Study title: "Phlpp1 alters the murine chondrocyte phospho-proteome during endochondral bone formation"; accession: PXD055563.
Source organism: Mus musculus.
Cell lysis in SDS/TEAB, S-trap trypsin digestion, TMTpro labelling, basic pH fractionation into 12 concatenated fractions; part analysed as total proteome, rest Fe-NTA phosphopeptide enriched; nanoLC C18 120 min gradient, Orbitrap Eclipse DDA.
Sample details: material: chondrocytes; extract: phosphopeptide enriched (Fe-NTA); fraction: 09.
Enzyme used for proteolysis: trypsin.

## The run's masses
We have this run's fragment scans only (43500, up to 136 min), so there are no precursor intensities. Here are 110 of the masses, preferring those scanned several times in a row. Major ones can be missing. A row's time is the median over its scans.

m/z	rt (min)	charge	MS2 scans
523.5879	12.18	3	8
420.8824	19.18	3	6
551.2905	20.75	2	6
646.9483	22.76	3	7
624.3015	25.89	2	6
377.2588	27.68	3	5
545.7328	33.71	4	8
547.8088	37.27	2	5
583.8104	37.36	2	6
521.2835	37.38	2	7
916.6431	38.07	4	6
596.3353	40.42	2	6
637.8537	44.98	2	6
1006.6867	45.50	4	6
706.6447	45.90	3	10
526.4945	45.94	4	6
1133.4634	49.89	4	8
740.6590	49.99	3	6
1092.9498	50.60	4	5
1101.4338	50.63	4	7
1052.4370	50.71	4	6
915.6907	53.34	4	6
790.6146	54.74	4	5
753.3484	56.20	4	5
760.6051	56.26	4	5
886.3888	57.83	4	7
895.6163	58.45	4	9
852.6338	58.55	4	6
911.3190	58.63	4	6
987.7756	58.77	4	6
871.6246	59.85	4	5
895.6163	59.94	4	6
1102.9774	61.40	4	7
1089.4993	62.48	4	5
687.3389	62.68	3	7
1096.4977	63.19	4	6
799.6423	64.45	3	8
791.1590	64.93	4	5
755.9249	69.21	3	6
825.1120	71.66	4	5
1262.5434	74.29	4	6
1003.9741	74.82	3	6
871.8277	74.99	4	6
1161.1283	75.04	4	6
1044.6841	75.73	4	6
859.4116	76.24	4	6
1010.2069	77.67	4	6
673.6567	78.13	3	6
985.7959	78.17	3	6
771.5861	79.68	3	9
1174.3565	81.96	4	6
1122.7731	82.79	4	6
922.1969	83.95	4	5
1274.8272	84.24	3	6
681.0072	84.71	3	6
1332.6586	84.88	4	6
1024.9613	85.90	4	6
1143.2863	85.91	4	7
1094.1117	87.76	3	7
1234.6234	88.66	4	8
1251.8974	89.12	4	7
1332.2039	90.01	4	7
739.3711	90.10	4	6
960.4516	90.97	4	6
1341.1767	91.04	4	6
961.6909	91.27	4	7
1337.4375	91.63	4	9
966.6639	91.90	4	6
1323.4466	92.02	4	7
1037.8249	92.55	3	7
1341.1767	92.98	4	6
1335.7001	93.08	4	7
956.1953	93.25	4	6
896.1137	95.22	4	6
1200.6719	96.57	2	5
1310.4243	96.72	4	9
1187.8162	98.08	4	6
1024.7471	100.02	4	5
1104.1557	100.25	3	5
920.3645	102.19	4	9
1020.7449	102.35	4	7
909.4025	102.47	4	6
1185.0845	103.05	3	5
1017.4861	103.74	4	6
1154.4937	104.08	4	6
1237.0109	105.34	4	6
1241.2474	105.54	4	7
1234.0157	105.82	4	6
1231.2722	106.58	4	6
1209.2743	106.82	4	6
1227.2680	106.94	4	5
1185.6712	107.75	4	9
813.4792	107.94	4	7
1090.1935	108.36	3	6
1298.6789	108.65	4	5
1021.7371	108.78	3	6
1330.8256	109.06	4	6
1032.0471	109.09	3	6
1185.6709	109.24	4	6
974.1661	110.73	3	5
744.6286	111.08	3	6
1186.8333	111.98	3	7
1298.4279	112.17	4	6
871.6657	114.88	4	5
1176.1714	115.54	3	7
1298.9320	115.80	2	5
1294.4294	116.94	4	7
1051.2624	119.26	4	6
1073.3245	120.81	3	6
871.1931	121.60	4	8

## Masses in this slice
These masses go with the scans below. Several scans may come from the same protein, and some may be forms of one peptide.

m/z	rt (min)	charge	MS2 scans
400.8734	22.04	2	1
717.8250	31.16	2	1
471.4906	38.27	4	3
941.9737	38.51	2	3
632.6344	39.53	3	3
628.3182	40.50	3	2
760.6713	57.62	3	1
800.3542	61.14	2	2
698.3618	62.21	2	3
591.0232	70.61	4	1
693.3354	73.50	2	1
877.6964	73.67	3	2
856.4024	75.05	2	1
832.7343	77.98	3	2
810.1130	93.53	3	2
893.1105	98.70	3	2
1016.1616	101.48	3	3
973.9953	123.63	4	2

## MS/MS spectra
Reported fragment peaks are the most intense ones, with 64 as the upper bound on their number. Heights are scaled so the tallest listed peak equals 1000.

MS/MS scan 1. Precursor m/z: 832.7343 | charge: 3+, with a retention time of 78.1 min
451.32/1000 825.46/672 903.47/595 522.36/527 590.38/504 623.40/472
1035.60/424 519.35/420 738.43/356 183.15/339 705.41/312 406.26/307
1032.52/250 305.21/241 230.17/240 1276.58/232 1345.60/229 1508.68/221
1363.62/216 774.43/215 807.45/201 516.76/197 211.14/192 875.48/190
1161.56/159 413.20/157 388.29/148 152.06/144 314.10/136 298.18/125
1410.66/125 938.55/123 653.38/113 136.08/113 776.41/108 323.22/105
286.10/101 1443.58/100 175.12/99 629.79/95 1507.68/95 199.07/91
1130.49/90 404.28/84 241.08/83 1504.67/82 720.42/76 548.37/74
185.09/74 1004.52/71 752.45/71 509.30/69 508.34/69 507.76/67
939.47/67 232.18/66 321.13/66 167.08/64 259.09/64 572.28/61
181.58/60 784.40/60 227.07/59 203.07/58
Identified fragments:
m/z 167.08: int(SP-H2O)
m/z 183.15: int(PL-CO)
m/z 185.09: int(SP)
m/z 203.07: int(DS)
m/z 211.14: int(PL)
m/z 241.08: int(EE-H2O)
m/z 259.09: int(EE)
m/z 298.18: int(SPL)
m/z 305.21: intact tag
m/z 406.26: b_1
m/z 413.20: int(DSPL)
m/z 451.32: y_1
m/z 509.30: y_7-H2O++
m/z 519.35: b_2
m/z 522.36: y_2
m/z 590.38: b_3
m/z 623.40: y_3
m/z 705.41: b_4
m/z 720.42: y_4-H2O
m/z 738.43: y_4
m/z 774.43: b_5-H3PO4
m/z 807.45: y_5-H2O
m/z 825.46: y_5
m/z 903.47: b_6-H3PO4
m/z 938.55: y_6
m/z 1032.52: b_7-H3PO4
m/z 1035.60: y_7
m/z 1130.49: b_7
m/z 1161.56: b_8-H3PO4
m/z 1276.58: b_9-H3PO4
m/z 1363.62: b_10-H3PO4
m/z 1443.58: b_10-H2O
Peptide: [TMTpro]-TIADS[Phospho]EEEDSPLSDTAK[TMTpro]
Probability: 0.99
Protein: HAUS augmin-like complex, subunit 6 (Haus6, Q6NV99)

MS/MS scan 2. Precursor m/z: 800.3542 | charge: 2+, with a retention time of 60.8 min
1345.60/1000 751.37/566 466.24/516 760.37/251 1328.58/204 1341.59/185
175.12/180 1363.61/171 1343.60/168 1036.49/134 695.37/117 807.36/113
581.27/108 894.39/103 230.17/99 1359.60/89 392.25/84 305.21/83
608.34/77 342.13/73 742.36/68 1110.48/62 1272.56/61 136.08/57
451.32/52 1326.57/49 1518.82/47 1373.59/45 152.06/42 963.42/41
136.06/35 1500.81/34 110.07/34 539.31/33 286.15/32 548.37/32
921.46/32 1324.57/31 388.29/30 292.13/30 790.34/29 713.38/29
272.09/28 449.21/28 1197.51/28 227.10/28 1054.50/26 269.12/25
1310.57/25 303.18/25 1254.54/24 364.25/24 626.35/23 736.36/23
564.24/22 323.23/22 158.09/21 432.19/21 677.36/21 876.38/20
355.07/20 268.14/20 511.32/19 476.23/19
Identified fragments:
m/z 136.08: Imm-Y
m/z 158.09: y_1-NH3
m/z 175.12: y_1
m/z 227.10: int(PE)
m/z 286.15: y_2-NH3
m/z 292.13: int(YQ)
m/z 303.18: y_2
m/z 305.21: intact tag
m/z 342.13: int(PED)
m/z 364.25: a_1
m/z 392.25: b_1
m/z 449.21: y_3-NH3
m/z 466.24: y_3
m/z 511.32: a_2
m/z 539.31: b_2
m/z 564.24: y_4-NH3
m/z 581.27: y_4
m/z 608.34: b_3-H2O
m/z 626.35: b_3
m/z 695.37: b_4-H3PO4
m/z 751.37: parent-H3PO4++
m/z 790.34: y_6-NH3
m/z 807.36: y_6
m/z 876.38: y_7-H3PO4
m/z 921.46: b_6-H3PO4
m/z 963.42: y_8-H3PO4
m/z 1036.49: b_7-H3PO4
m/z 1110.48: y_9-H3PO4
Peptide: [TMTpro]-SFSS[Phospho]PEDYQR
Probability: 0.55
Next best: [TMTpro]-SFS[Phospho]SPEDYQR (confidence 0.40)
Too few site-determining ions to place the modification firmly.
Protein: RNA-binding protein 7 (Rbm7, Q9CQT2)

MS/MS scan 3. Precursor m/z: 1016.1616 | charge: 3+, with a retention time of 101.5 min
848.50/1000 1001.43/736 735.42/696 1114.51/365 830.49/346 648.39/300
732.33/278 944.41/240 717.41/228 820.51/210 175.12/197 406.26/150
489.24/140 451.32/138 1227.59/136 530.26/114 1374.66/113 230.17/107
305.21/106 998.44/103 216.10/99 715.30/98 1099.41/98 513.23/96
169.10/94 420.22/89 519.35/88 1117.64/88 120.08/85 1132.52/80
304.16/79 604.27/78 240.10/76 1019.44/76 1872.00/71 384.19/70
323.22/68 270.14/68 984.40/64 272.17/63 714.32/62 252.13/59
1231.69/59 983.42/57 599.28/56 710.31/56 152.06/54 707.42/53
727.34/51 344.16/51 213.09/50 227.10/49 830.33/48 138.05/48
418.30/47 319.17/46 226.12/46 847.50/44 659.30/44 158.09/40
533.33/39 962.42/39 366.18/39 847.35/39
Identified fragments:
m/z 120.08: Imm-F
m/z 158.09: y_1-NH3
m/z 169.10: int(PA)
m/z 175.12: y_1
m/z 213.09: int(PD)
m/z 216.10: int(TN)
m/z 252.13: int(PAT-H2O)
m/z 270.14: int(PAT)
m/z 305.21: intact tag
m/z 319.17: y_3
m/z 344.16: int(SQQ)
m/z 384.19: int(PATN)
m/z 406.26: b_1
m/z 420.22: y_4
m/z 489.24: y_5-H3PO4
m/z 519.35: b_2
m/z 599.28: int(PATNSQ)
m/z 604.27: y_6-H3PO4
m/z 648.39: b_3
m/z 707.42: a_4
m/z 717.41: b_4-H2O
m/z 732.33: y_7-H3PO4
m/z 735.42: b_4
m/z 820.51: a_5
m/z 830.49: b_5-H2O
m/z 847.35: y_8-H3PO4
m/z 848.50: b_5
m/z 944.41: y_9-H3PO4
m/z 1001.43: y_10-H3PO4
m/z 1099.41: y_10
m/z 1114.51: y_11-H3PO4
m/z 1117.64: b_8
m/z 1227.59: y_12-H3PO4
m/z 1231.69: b_9
m/z 1374.66: y_13-H3PO4
Peptide: [TMTpro]-TLESLPATNSQQFILGPDQDS[Phospho]TGSR
Probability: 0.95
Protein: Protein SLC31A2 (Slc31a2, Q9CPU9)

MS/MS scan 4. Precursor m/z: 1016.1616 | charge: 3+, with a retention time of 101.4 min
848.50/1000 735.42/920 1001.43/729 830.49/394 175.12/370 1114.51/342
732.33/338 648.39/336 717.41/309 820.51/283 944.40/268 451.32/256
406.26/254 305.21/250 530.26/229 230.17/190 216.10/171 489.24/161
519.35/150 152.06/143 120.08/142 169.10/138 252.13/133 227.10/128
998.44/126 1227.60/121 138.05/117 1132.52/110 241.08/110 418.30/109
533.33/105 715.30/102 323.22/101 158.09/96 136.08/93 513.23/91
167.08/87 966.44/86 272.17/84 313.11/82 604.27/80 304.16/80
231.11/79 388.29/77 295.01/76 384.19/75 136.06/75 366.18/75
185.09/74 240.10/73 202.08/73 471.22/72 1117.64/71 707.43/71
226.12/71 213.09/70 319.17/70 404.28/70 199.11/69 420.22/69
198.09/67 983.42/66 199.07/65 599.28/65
The same precursor as scan 3 and at about the same time. Recurring here: scan 3's b_2, b_3, b_4, b_5, b_8, y_1, y_3 and y_4.
Identified fragments:
m/z 120.08: Imm-F
m/z 158.09: y_1-NH3
m/z 169.10: int(PA)
m/z 175.12: y_1
m/z 185.09: int(PD-CO)
m/z 198.09: int(TN-H2O)
m/z 202.08: int(NS)
m/z 213.09: int(PD)
m/z 216.10: int(TN)
m/z 305.21: intact tag
m/z 319.17: y_3
m/z 384.19: int(PATN)
m/z 406.26: b_1
m/z 420.22: y_4
m/z 471.22: int(PATNS)
m/z 489.24: y_5-H3PO4
m/z 519.35: b_2
m/z 599.28: int(PATNSQ)
m/z 604.27: y_6-H3PO4
m/z 648.39: b_3
m/z 707.43: a_4
m/z 717.41: b_4-H2O
m/z 732.33: y_7-H3PO4
m/z 735.42: b_4
m/z 820.51: a_5
m/z 830.49: b_5-H2O
m/z 848.50: b_5
m/z 944.40: y_9-H3PO4
m/z 1001.43: y_10-H3PO4
m/z 1114.51: y_11-H3PO4
m/z 1117.64: b_8
m/z 1227.60: y_12-H3PO4
Peptide: [TMTpro]-TLESLPATNSQQFILGPDQDS[Phospho]TGSR
Probability: 0.95
Protein: Protein SLC31A2 (Slc31a2, Q9CPU9)

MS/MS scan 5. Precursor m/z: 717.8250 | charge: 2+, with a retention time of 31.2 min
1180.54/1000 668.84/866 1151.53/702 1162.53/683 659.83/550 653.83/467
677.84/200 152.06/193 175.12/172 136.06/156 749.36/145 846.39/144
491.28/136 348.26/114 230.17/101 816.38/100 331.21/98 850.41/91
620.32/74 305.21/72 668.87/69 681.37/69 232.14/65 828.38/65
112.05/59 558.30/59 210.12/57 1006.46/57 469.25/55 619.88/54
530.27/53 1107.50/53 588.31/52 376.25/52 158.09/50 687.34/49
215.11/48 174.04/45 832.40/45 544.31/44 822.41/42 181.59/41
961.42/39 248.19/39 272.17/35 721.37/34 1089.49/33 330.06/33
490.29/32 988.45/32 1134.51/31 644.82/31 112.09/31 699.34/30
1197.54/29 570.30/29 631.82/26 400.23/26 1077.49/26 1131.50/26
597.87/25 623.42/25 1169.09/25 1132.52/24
Identified fragments:
m/z 112.09: Imm-R-NH3
m/z 158.09: y_1-NH3
m/z 175.12: y_1
m/z 215.11: y_2-NH3
m/z 232.14: y_2
m/z 305.21: intact tag
m/z 331.21: y_3
m/z 348.26: a_1
m/z 376.25: b_1
m/z 400.23: y_4-H3PO4
m/z 491.28: b_2
m/z 588.31: y_6-H3PO4
m/z 620.32: b_3
m/z 668.84: parent-H3PO4++
m/z 721.37: a_4
m/z 749.36: b_4
m/z 822.41: a_5
m/z 832.40: b_5-H2O
m/z 846.39: y_8-H3PO4
m/z 850.41: b_5
m/z 961.42: y_9-H3PO4
m/z 1006.46: b_7-H3PO4
Peptide: [TMTpro]-ADEETSS[Phospho]VGR
Probability: 0.85
Next best: [TMTpro]-ADEETS[Phospho]SVGR (confidence 0.10)
Too few site-determining ions to place the modification firmly.
Protein: 5-azacytidine-induced protein 2 (Azi2, Q9QYP6)

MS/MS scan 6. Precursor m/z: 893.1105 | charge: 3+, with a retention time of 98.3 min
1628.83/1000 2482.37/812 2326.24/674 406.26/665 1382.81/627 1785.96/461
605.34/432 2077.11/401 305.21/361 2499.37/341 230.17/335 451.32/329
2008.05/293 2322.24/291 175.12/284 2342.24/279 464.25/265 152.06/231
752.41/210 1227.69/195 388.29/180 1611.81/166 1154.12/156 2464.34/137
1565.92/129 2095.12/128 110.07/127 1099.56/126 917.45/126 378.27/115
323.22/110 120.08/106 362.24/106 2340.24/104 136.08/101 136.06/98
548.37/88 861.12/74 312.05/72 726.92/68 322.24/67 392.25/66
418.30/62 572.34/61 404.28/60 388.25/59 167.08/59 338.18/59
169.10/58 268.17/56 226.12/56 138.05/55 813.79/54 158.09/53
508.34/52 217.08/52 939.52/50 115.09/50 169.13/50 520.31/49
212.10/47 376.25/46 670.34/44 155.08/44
Identified fragments:
m/z 120.08: Imm-F
m/z 136.08: Imm-Y
m/z 158.09: y_1-NH3
m/z 175.12: y_1
m/z 268.17: int(PGL)
m/z 305.21: intact tag
m/z 338.18: y_2
m/z 378.27: a_1
m/z 406.26: b_1
m/z 572.34: b_3-H3PO4
m/z 605.34: y_5
m/z 752.41: y_6
m/z 917.45: b_6-H3PO4
m/z 1382.81: y_9
Peptide: [TMTpro]-TPS[Phospho]SEEIS[Phospho]PTK[TMTpro]FPGLYR
Probability: 0.65
Next best: [TMTpro]-TPSS[Phospho]EEIS[Phospho]PTK[TMTpro]FPGLYR (confidence 0.30)
Too few site-determining ions to place the modification firmly.
Protein: RalA-binding protein 1 (Ralbp1, Q62172)

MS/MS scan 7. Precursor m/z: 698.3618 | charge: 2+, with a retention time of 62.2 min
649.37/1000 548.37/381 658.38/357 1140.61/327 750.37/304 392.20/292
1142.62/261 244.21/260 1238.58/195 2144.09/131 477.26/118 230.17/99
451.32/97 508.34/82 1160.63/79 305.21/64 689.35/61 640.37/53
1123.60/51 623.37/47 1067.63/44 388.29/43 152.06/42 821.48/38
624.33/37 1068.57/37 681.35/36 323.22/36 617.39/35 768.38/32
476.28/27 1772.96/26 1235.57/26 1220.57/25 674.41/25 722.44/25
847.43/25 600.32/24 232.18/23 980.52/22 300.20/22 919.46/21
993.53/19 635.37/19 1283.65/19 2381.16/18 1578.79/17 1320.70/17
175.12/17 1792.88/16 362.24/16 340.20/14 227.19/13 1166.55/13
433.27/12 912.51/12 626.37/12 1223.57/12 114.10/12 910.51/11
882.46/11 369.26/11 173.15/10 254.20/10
Identified fragments:
m/z 305.21: intact tag
m/z 362.24: b_1
m/z 451.32: y_1
m/z 477.26: b_2
m/z 548.37: y_2
m/z 617.39: y_3-H3PO4
m/z 624.33: b_3
m/z 649.37: parent-H3PO4++
m/z 674.41: y_4-H3PO4
m/z 681.35: b_4
m/z 689.35: parent-H2O++
m/z 750.37: b_5-H3PO4
m/z 821.48: y_5-H3PO4
m/z 847.43: b_6-H3PO4
m/z 919.46: y_5
Peptide: [TMTpro]-GDFGS[Phospho]PK[TMTpro]
Probability: 0.99
Protein: Damage specific DNA binding protein 1 (Ddb1, A0A494BAF6)

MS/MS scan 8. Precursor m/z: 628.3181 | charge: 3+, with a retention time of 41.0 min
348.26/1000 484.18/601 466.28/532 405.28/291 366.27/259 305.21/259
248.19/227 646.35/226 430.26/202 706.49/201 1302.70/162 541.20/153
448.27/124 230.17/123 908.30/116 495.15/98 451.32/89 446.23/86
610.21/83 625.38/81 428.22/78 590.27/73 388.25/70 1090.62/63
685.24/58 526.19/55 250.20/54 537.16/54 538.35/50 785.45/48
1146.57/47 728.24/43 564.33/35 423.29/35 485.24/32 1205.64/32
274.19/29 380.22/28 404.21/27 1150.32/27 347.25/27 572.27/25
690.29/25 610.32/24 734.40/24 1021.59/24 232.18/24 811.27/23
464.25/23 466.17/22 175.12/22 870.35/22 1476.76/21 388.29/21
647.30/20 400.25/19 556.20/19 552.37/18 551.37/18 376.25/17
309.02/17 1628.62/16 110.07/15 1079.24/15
Identified fragments:
m/z 305.21: intact tag
m/z 348.26: a_1
m/z 376.25: b_1
m/z 451.32: y_1
m/z 538.35: y_2
m/z 564.33: b_3
m/z 625.38: y_3
m/z 734.40: b_5-H3PO4
Peptide: [TMTpro]-ATSTS[Phospho]PNSQSSK[TMTpro]
Probability: 0.75
Next best: [TMTpro]-ATSTSPNS[Phospho]QSSK[TMTpro] (confidence 0.10); [TMTpro]-ATST[Phospho]SPNSQSSK[TMTpro] (confidence 0.10)
Too few site-determining ions to place the modification firmly.
Protein: Protein PRRC2C (Prrc2c, Q3TLH4)

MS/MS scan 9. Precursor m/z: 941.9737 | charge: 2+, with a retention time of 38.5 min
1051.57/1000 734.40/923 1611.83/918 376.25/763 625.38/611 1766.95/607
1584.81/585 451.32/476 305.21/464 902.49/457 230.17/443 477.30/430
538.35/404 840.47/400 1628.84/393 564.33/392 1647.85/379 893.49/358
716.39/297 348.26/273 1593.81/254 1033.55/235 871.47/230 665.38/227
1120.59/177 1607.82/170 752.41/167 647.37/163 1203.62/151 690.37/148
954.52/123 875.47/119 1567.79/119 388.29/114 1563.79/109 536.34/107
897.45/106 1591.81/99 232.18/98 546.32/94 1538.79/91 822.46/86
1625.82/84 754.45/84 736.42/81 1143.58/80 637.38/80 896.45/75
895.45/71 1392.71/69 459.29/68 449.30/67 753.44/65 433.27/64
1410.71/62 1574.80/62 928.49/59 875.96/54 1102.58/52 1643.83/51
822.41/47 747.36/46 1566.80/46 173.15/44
Identified fragments:
m/z 305.21: intact tag
m/z 348.26: a_1
m/z 376.25: b_1
m/z 449.30: a_2
m/z 451.32: y_1
m/z 459.29: b_2-H2O
m/z 477.30: b_2
m/z 536.34: a_3
m/z 538.35: y_2
m/z 546.32: b_3-H2O
m/z 564.33: b_3
m/z 625.38: y_3
m/z 637.38: a_4
m/z 647.37: b_4-H2O
m/z 665.38: b_4
m/z 734.40: b_5-H3PO4
m/z 736.42: y_4-NH3
m/z 753.44: y_4
m/z 822.46: y_5-H2O
m/z 840.47: y_5
m/z 954.52: y_6
m/z 1033.55: y_7-H2O
m/z 1051.57: y_7
m/z 1120.59: y_8-H3PO4
Peptide: [TMTpro]-ATSTS[Phospho]PNSQSSK[TMTpro]
Probability: 0.99
Protein: Protein PRRC2C (Prrc2c, Q3TLH4)

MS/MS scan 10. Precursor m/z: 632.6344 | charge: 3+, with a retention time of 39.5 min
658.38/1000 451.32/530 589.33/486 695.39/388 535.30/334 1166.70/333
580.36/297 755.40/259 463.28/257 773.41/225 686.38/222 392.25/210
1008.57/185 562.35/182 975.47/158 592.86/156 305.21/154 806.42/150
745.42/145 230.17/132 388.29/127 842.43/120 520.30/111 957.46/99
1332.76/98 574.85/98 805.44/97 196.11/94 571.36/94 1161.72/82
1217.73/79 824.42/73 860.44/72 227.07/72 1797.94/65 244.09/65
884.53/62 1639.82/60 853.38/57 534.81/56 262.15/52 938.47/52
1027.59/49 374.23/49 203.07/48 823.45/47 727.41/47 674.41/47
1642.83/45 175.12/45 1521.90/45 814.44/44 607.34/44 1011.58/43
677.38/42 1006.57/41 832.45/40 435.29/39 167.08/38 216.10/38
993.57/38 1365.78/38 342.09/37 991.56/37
Identified fragments:
m/z 203.07: int(SD)
m/z 216.10: int(DQ-CO)
m/z 244.09: int(DQ)
m/z 305.21: intact tag
m/z 392.25: b_1
m/z 435.29: a_2
m/z 451.32: y_1
m/z 463.28: b_2
m/z 520.30: b_3
m/z 562.35: y_2-H2O
m/z 580.36: y_2
m/z 589.33: b_4-H3PO4
m/z 677.38: y_3-H2O
m/z 686.38: b_5-H3PO4
m/z 695.39: y_3
m/z 773.41: b_6-H3PO4
m/z 805.44: y_4-H2O
m/z 806.42: y_4-NH3
m/z 823.45: y_4
m/z 853.38: b_6-H2O
m/z 860.44: b_7-H3PO4
m/z 938.47: y_5
m/z 975.47: b_8-H3PO4
Peptide: [TMTpro]-SAGS[Phospho]PSSDQDEK[TMTpro]
Probability: 0.75
Next best: [TMTpro]-SAGSPS[Phospho]SDQDEK[TMTpro] (confidence 0.20)
Too few site-determining ions to place the modification firmly.
Protein: Protein PRRC2C (Prrc2c, Q3TLH4)

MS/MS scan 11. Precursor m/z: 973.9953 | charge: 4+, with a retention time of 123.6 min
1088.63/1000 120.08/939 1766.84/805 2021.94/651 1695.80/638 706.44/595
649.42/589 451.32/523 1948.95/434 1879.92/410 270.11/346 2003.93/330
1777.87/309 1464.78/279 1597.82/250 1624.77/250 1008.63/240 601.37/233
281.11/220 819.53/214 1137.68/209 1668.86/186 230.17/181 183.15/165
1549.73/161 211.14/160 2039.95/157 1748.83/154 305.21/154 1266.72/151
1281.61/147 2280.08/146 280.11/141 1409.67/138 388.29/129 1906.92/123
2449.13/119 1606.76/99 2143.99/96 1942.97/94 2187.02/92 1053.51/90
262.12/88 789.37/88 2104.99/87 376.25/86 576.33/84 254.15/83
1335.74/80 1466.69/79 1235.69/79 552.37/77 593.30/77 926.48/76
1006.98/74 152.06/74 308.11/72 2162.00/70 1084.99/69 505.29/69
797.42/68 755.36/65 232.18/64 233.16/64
Identified fragments:
m/z 120.08: Imm-F
m/z 183.15: int(PL-CO)
m/z 211.14: int(PL)
m/z 262.12: int(FN)
m/z 270.11: int(PGD)
m/z 280.11: int(C[Carbamidomethyl]F-CO)
m/z 305.21: intact tag
m/z 308.11: int(C[Carbamidomethyl]F)
m/z 376.25: b_1
m/z 451.32: y_1
m/z 552.37: y_2
m/z 601.37: b_3-H3PO4
m/z 649.42: y_3
m/z 706.44: y_4
m/z 819.53: y_5
m/z 1053.51: b_6
m/z 1088.63: y_8
m/z 1235.69: y_9
m/z 1281.61: b_8
m/z 1409.67: b_9
m/z 1466.69: b_10
m/z 1549.73: b_11-H2O
m/z 1597.82: y_27++
m/z 1606.76: b_12-H2O
m/z 1624.77: b_12
m/z 1668.86: b_14-H3PO4
m/z 1695.80: b_13
m/z 1748.83: b_14-H2O
m/z 1766.84: b_14
m/z 1879.92: b_15
m/z 2021.94: b_16-H2O
m/z 2039.95: b_16
m/z 2187.02: b_17
Peptide: [TMTpro]-ARS[Phospho]PQELDQGTGAALC[Carbamidomethyl]FFNPLFPGDLGPTK[TMTpro]
Probability: 0.99
Protein: Ras and Rab interactor 1 (Rin1, Q921Q7)

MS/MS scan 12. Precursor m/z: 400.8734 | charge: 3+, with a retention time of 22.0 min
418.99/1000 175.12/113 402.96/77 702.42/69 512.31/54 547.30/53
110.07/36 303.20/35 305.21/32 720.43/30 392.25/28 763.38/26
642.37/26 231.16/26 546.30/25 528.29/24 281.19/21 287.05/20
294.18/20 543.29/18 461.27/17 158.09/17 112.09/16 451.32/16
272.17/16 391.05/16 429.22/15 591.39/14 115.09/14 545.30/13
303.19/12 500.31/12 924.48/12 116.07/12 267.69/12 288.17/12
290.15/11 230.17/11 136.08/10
Identified fragments:
m/z 112.09: Imm-R-NH3
m/z 158.09: y_1-NH3
m/z 175.12: y_1
m/z 290.15: y_2
m/z 305.21: intact tag
m/z 392.25: b_1
m/z 429.22: y_3-NH3
m/z 461.27: b_2-H3PO4
m/z 528.29: y_4-NH3
m/z 642.37: y_5
Peptide: [TMTpro]-SS[Phospho]PVRDR
Probability: 0.85
Protein: RNA-binding protein 15 (Rbm15, Q0VBL3)

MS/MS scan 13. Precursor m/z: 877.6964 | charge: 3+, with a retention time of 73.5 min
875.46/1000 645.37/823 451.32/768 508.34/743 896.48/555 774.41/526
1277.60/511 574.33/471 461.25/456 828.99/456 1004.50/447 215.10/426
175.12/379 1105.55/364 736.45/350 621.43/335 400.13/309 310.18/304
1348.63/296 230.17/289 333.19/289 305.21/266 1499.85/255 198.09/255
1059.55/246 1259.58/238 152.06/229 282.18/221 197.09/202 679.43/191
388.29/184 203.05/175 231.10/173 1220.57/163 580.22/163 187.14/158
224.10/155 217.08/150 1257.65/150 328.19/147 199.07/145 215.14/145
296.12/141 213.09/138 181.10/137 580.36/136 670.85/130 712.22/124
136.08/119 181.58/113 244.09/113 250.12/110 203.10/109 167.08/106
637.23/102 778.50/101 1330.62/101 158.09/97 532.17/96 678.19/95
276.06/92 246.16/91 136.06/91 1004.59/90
Identified fragments:
m/z 158.09: y_1-NH3
m/z 175.12: y_1
m/z 187.14: int(TL-CO)
m/z 197.09: b_2-H2O
m/z 199.07: int(DT-H2O)
m/z 203.10: int(TE-CO)
m/z 213.09: int(TE-H2O)
m/z 215.10: b_2
m/z 215.14: int(TL)
m/z 217.08: int(DT)
m/z 231.10: int(TE)
m/z 244.09: int(DQ)
m/z 246.16: y_2
m/z 310.18: b_3-H2O
m/z 328.19: b_3
m/z 333.19: y_3
m/z 461.25: y_4
m/z 532.17: int(PGM[Oxidation]DD)
m/z 574.33: y_5
m/z 645.37: y_6
m/z 774.41: y_7
m/z 875.46: y_8
m/z 1004.50: y_9
m/z 1105.55: y_10
m/z 1220.57: y_11
m/z 1259.58: y_12-H2O
m/z 1277.60: y_12
m/z 1330.62: y_13-H2O
m/z 1348.63: y_13
Peptide: [Acetyl]-ATLES[Phospho]PGM[Oxidation]DDQAGDTETEALQSAR
Probability: 0.99
Protein: DNA-directed RNA polymerase I subunit RPA49 (Polr1e, Q8K202)

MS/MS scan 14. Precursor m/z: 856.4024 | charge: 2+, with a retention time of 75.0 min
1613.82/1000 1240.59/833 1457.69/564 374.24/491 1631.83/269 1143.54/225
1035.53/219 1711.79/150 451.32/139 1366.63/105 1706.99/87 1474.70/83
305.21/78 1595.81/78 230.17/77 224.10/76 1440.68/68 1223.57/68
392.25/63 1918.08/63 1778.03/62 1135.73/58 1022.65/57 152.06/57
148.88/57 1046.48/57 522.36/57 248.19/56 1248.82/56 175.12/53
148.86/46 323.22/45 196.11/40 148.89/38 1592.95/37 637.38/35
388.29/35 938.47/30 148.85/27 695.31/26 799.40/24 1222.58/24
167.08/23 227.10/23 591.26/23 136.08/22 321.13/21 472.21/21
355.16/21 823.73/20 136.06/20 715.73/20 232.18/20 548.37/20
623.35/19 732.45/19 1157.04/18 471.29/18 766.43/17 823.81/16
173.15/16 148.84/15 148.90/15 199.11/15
Identified fragments:
m/z 175.12: y_1
m/z 305.21: intact tag
m/z 471.29: b_2-H3PO4
m/z 472.21: b_1
m/z 591.26: y_5
m/z 1046.48: y_9
m/z 1143.54: y_10
m/z 1223.57: y_11-NH3
m/z 1240.59: y_11
m/z 1711.79: parent
Peptide: [TMTpro]-S[Phospho]PPPMNLGMNNR
Probability: 0.90
Protein: Myocyte-specific enhancer factor 2C (Mef2c, Q8CFN5)

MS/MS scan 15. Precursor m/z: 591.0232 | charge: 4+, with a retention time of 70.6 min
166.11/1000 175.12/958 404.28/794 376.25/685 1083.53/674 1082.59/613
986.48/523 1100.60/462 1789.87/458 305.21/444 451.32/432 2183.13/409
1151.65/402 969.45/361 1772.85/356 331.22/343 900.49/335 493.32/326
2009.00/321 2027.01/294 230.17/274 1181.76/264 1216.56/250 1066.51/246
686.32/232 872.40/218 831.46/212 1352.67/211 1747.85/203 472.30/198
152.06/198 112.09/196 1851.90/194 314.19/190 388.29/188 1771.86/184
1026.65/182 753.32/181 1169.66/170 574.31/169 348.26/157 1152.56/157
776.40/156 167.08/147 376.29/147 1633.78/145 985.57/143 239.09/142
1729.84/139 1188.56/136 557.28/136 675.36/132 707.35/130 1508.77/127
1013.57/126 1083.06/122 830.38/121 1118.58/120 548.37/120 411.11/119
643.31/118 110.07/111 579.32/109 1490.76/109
Identified fragments:
m/z 112.09: Imm-R-NH3
m/z 166.11: y_2++
m/z 175.12: y_1
m/z 305.21: intact tag
m/z 314.19: y_2-NH3
m/z 331.22: y_2
m/z 348.26: a_1
m/z 376.25: b_1
m/z 557.28: y_4-NH3
m/z 574.31: y_4
m/z 675.36: b_4
m/z 686.32: y_5-NH3
m/z 753.32: int(PPWEQD)
m/z 831.46: b_5
m/z 872.40: y_6-NH3
m/z 900.49: b_6-H3PO4
m/z 969.45: y_7-NH3
m/z 986.48: y_7
m/z 1013.57: b_7-H3PO4
m/z 1066.51: y_8-NH3
m/z 1083.53: y_8
m/z 1152.56: y_9-H3PO4
Peptide: [TMTpro]-APSDRS[Phospho]LS[Phospho]PPWEQDRR
Probability: 0.95
Protein: Melanoma inhibitory activity protein 2 (Mia2, Q91ZV0)

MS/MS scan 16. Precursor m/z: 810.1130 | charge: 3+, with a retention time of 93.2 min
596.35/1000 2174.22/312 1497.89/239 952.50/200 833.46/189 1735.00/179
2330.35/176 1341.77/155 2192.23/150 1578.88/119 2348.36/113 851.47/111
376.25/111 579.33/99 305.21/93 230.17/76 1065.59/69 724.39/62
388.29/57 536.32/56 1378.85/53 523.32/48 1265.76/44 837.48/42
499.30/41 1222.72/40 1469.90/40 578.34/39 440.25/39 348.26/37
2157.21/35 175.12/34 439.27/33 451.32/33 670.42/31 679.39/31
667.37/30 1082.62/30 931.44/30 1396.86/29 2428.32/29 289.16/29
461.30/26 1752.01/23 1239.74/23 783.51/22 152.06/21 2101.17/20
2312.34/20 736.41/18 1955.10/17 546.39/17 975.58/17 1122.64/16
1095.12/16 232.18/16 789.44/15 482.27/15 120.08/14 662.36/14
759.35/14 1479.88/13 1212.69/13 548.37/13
Identified fragments:
m/z 120.08: Imm-F
m/z 175.12: y_1
m/z 289.16: y_3
m/z 305.21: intact tag
m/z 348.26: a_1
m/z 376.25: b_1
m/z 482.27: y_5-NH3
m/z 499.30: y_5
m/z 523.32: b_2
m/z 546.39: int(IK[TMTpro])
m/z 579.33: y_6-NH3
m/z 596.35: y_6
m/z 667.37: b_4
m/z 679.39: y_7-H3PO4
m/z 724.39: b_5
m/z 736.41: y_8-H3PO4
m/z 759.35: y_7-H2O
m/z 833.46: y_9-H3PO4
m/z 837.48: b_6
m/z 931.44: y_9
m/z 952.50: b_7
m/z 1065.59: b_8
m/z 1265.76: y_10-H3PO4
m/z 1378.85: y_11-H3PO4
m/z 1469.90: a_9
m/z 1479.88: b_9-H2O
m/z 1497.89: b_9
m/z 1735.00: b_12-H3PO4
m/z 1955.10: y_17-H3PO4
m/z 2428.32: parent
Peptide: [TMTpro]-AFGSGIDIK[TMTpro]PGT[Phospho]PPIGGR
Probability: 0.99
Protein: Protein PRRC2C (Prrc2c, Q3TLH4)

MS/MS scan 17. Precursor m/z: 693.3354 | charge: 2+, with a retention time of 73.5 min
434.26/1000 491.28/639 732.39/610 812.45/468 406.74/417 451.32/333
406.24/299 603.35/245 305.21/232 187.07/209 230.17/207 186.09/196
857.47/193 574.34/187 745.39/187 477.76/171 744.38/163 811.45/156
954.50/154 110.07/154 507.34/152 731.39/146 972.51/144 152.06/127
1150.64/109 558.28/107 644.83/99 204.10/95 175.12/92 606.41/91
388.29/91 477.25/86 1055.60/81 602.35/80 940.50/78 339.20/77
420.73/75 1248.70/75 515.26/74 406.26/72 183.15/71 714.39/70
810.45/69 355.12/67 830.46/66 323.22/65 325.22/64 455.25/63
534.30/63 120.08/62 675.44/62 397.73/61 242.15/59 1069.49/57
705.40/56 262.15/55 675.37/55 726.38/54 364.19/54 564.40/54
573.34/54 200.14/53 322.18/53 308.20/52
Identified fragments:
m/z 186.09: y_2-H2O
m/z 187.07: y_2-NH3
m/z 204.10: y_2
m/z 305.21: intact tag
m/z 406.26: a_1
m/z 434.26: b_1
m/z 491.28: b_2
m/z 675.37: b_4
m/z 744.38: b_5-H3PO4
m/z 857.47: b_6-H3PO4
m/z 1069.49: b_7
Peptide: [TMTpro]-EGPSS[Phospho]LNLQG
Probability: 0.95
Protein: Clustered mitochondria protein homolog (Cluh, Q5SW19)

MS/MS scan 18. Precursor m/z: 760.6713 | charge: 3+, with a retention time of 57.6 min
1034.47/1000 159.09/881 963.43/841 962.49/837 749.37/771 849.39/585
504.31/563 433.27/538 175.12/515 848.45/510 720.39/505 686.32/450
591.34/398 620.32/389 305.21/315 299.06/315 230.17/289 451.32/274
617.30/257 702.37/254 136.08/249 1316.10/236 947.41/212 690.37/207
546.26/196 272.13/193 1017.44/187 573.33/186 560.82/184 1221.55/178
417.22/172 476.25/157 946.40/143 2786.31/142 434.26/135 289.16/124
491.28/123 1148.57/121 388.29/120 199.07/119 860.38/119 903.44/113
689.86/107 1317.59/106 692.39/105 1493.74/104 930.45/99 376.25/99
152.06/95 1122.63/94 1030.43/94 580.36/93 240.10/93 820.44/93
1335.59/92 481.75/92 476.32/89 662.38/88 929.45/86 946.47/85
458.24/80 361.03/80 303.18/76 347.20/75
Identified fragments:
m/z 136.08: Imm-Y
m/z 159.09: Imm-W
m/z 175.12: y_1
m/z 272.13: y_2-NH3
m/z 289.16: y_2
m/z 305.21: intact tag
m/z 417.22: y_3
m/z 433.27: b_1
m/z 476.32: a_2
m/z 504.31: b_2
m/z 546.26: y_4
m/z 573.33: b_3-H2O
m/z 591.34: b_3
m/z 617.30: y_5
m/z 686.32: y_6-H3PO4
m/z 692.39: a_4
m/z 702.37: b_4-H2O
m/z 720.39: b_4
m/z 820.44: a_5
m/z 848.45: b_5
m/z 849.39: y_7-H3PO4
m/z 962.49: b_6
m/z 963.43: y_8-H3PO4
m/z 1034.47: y_9-H3PO4
m/z 1148.57: b_7
Peptide: [TMTpro]-QASEQNWANYS[Phospho]AEQNR
Probability: 0.99
Protein: Gap junction alpha-1 protein (Gja1, P23242)

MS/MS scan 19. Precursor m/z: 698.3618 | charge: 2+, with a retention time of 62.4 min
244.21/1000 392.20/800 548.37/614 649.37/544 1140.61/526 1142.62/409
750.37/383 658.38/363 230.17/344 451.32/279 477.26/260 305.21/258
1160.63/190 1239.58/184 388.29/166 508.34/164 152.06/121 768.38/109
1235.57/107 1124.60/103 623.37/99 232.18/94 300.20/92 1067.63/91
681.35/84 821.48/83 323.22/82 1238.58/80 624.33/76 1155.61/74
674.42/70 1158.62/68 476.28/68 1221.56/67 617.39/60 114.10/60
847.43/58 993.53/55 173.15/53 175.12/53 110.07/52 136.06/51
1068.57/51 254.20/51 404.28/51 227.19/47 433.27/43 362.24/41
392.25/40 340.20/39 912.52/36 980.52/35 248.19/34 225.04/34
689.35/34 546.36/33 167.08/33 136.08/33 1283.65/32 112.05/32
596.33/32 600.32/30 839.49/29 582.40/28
The same precursor as scan 7 and at about the same time. The peaks in common include scan 7's b_1, b_2, b_3, b_4, y_1 and y_2.
Identified fragments:
m/z 305.21: intact tag
m/z 362.24: b_1
m/z 451.32: y_1
m/z 477.26: b_2
m/z 548.37: y_2
m/z 596.33: a_3
m/z 617.39: y_3-H3PO4
m/z 624.33: b_3
m/z 649.37: parent-H3PO4++
m/z 674.42: y_4-H3PO4
m/z 681.35: b_4
m/z 689.35: parent-H2O++
m/z 750.37: b_5-H3PO4
m/z 821.48: y_5-H3PO4
m/z 847.43: b_6-H3PO4
Peptide: [TMTpro]-GDFGS[Phospho]PK[TMTpro]
Probability: 0.99
Protein: Damage specific DNA binding protein 1 (Ddb1, A0A494BAF6)

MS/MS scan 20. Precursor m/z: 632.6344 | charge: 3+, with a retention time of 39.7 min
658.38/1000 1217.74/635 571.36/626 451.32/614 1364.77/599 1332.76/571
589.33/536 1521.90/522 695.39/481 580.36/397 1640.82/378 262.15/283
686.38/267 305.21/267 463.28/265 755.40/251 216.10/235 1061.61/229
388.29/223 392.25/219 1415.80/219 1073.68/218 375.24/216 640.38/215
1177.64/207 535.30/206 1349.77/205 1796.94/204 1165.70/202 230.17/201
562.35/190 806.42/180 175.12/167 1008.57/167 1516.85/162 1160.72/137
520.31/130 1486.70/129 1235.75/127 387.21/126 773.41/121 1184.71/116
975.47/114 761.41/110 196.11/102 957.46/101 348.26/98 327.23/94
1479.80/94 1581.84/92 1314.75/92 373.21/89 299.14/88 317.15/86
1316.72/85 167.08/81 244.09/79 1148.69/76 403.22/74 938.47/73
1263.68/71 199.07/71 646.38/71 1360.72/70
Identified fragments:
m/z 305.21: intact tag
m/z 392.25: b_1
m/z 403.22: y_4-H2O++
m/z 451.32: y_1
m/z 463.28: b_2
m/z 520.31: b_3
m/z 562.35: y_2-H2O
m/z 580.36: y_2
m/z 589.33: b_4-H3PO4
m/z 686.38: b_5-H3PO4
m/z 695.39: y_3
m/z 773.41: b_6-H3PO4
m/z 806.42: y_4-NH3
m/z 938.47: y_5
m/z 975.47: b_8-H3PO4
Peptide: [TMTpro]-SAGS[Phospho]PSSDQDEK[TMTpro]
Probability: 0.98
Protein: Protein PRRC2C (Prrc2c, Q3TLH4)

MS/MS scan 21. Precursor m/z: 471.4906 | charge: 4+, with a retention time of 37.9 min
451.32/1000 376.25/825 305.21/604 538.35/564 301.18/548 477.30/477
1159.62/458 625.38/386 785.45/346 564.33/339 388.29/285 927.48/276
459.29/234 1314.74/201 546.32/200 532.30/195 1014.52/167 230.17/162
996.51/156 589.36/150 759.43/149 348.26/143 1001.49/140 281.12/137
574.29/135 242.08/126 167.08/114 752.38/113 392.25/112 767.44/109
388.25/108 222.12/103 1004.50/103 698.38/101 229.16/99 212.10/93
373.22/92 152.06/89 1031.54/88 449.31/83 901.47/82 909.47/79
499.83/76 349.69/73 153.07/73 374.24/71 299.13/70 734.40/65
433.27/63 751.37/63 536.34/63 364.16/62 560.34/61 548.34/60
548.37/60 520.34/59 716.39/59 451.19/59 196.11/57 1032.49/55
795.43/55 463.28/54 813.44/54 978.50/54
The same neutral mass as scan 9, in a different charge state. The peaks in common include that scan's b_1, b_2, b_3, y_1, y_2 and y_3.
Identified fragments:
m/z 281.12: int(PNS-H2O)
m/z 299.13: int(PNS)
m/z 305.21: intact tag
m/z 348.26: a_1
m/z 376.25: b_1
m/z 449.31: a_2
m/z 451.32: y_1
m/z 459.29: b_2-H2O
m/z 477.30: b_2
m/z 520.34: y_2-H2O
m/z 536.34: a_3
m/z 538.35: y_2
m/z 546.32: b_3-H2O
m/z 564.33: b_3
m/z 625.38: y_3
m/z 734.40: b_5-H3PO4
Peptide: [TMTpro]-ATSTS[Phospho]PNSQSSK[TMTpro]
Probability: 0.75
Next best: [TMTpro]-ATST[Phospho]SPNSQSSK[TMTpro] (confidence 0.15); [TMTpro]-ATSTSPNS[Phospho]QSSK[TMTpro] (confidence 0.05)
Too few site-determining ions to place the modification firmly.
Protein: Protein PRRC2C (Prrc2c, Q3TLH4)

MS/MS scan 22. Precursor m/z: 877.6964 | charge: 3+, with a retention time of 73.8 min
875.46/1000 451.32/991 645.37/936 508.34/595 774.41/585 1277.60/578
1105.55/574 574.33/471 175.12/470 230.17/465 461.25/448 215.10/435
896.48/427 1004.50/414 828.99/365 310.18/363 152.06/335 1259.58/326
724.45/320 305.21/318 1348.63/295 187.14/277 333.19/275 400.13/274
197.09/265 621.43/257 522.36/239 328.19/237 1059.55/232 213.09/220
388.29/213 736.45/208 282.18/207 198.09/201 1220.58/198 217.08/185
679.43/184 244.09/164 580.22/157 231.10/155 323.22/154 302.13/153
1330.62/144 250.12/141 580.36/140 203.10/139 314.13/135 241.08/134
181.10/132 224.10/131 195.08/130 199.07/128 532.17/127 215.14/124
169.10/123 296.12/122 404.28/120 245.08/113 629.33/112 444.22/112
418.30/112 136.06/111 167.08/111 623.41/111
Same precursor as scan 13 and at about the same time. Shared peaks include scan 13's y_6, y_7, y_8, y_9, y_10, y_11, y_12 and y_13.
Identified fragments:
m/z 175.12: y_1
m/z 187.14: int(TL-CO)
m/z 197.09: b_2-H2O
m/z 199.07: int(DT-H2O)
m/z 203.10: int(TE-CO)
m/z 213.09: int(TE-H2O)
m/z 215.10: b_2
m/z 215.14: int(TL)
m/z 217.08: int(DT)
m/z 231.10: int(TE)
m/z 244.09: int(DQ)
m/z 302.13: int(TEA)
m/z 310.18: b_3-H2O
m/z 328.19: b_3
m/z 333.19: y_3
m/z 444.22: y_4-NH3
m/z 461.25: y_4
m/z 532.17: int(PGM[Oxidation]DD)
m/z 574.33: y_5
m/z 645.37: y_6
m/z 774.41: y_7
m/z 875.46: y_8
m/z 1004.50: y_9
m/z 1105.55: y_10
m/z 1220.58: y_11
m/z 1259.58: y_12-H2O
m/z 1277.60: y_12
m/z 1330.62: y_13-H2O
m/z 1348.63: y_13
Peptide: [Acetyl]-ATLES[Phospho]PGM[Oxidation]DDQAGDTETEALQSAR
Probability: 0.99
Protein: DNA-directed RNA polymerase I subunit RPA49 (Polr1e, Q8K202)

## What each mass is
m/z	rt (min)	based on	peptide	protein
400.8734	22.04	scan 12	[TMTpro]-SS[Phospho]PVRDR	Rbm15
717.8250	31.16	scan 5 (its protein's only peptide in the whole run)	[TMTpro]-ADEETSS[Phospho]VGR (site uncertain)	Azi2 (rests on one peptide)
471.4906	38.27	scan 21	[TMTpro]-ATSTS[Phospho]PNSQSSK[TMTpro] (site uncertain)	Prrc2c
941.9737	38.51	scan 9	[TMTpro]-ATSTS[Phospho]PNSQSSK[TMTpro]	Prrc2c
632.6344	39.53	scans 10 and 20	[TMTpro]-SAGS[Phospho]PSSDQDEK[TMTpro]	Prrc2c
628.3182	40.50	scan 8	[TMTpro]-ATSTS[Phospho]PNSQSSK[TMTpro] (site uncertain)	Prrc2c
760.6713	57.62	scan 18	[TMTpro]-QASEQNWANYS[Phospho]AEQNR	Gja1
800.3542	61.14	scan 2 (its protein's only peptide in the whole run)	[TMTpro]-SFSS[Phospho]PEDYQR (site uncertain)	Rbm7 (rests on one peptide)
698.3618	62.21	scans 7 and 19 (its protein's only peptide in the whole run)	[TMTpro]-GDFGS[Phospho]PK[TMTpro]	Ddb1 (rests on one peptide)
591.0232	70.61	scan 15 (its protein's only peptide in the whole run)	[TMTpro]-APSDRS[Phospho]LS[Phospho]PPWEQDRR	Mia2 (rests on one peptide)
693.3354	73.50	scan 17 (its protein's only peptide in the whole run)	[TMTpro]-EGPSS[Phospho]LNLQG	Cluh (rests on one peptide)
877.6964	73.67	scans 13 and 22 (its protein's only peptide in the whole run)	[Acetyl]-ATLES[Phospho]PGM[Oxidation]DDQAGDTETEALQSAR	Polr1e (rests on one peptide)
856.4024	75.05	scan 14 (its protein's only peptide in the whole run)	[TMTpro]-S[Phospho]PPPMNLGMNNR	Mef2c (rests on one peptide)
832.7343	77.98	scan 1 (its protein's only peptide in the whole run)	[TMTpro]-TIADS[Phospho]EEEDSPLSDTAK[TMTpro]	Haus6 (rests on one peptide)
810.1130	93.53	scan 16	[TMTpro]-AFGSGIDIK[TMTpro]PGT[Phospho]PPIGGR	Prrc2c
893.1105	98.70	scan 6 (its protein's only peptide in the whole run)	[TMTpro]-TPS[Phospho]SEEIS[Phospho]PTK[TMTpro]FPGLYR (site uncertain)	Ralbp1 (rests on one peptide)
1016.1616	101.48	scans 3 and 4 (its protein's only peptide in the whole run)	[TMTpro]-TLESLPATNSQQFILGPDQDS[Phospho]TGSR	Slc31a2 (rests on one peptide)
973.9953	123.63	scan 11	[TMTpro]-ARS[Phospho]PQELDQGTGAALC[Carbamidomethyl]FFNPLFPGDLGPTK[TMTpro]	Rin1

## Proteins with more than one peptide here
- Scans 8, 9, 10, 16, 20 and 21: 3 peptides of Protein PRRC2C (Prrc2c, Q3TLH4). These scans cover residues 186-197, 2614-2631 and 2642-2653 of its 2846 residues.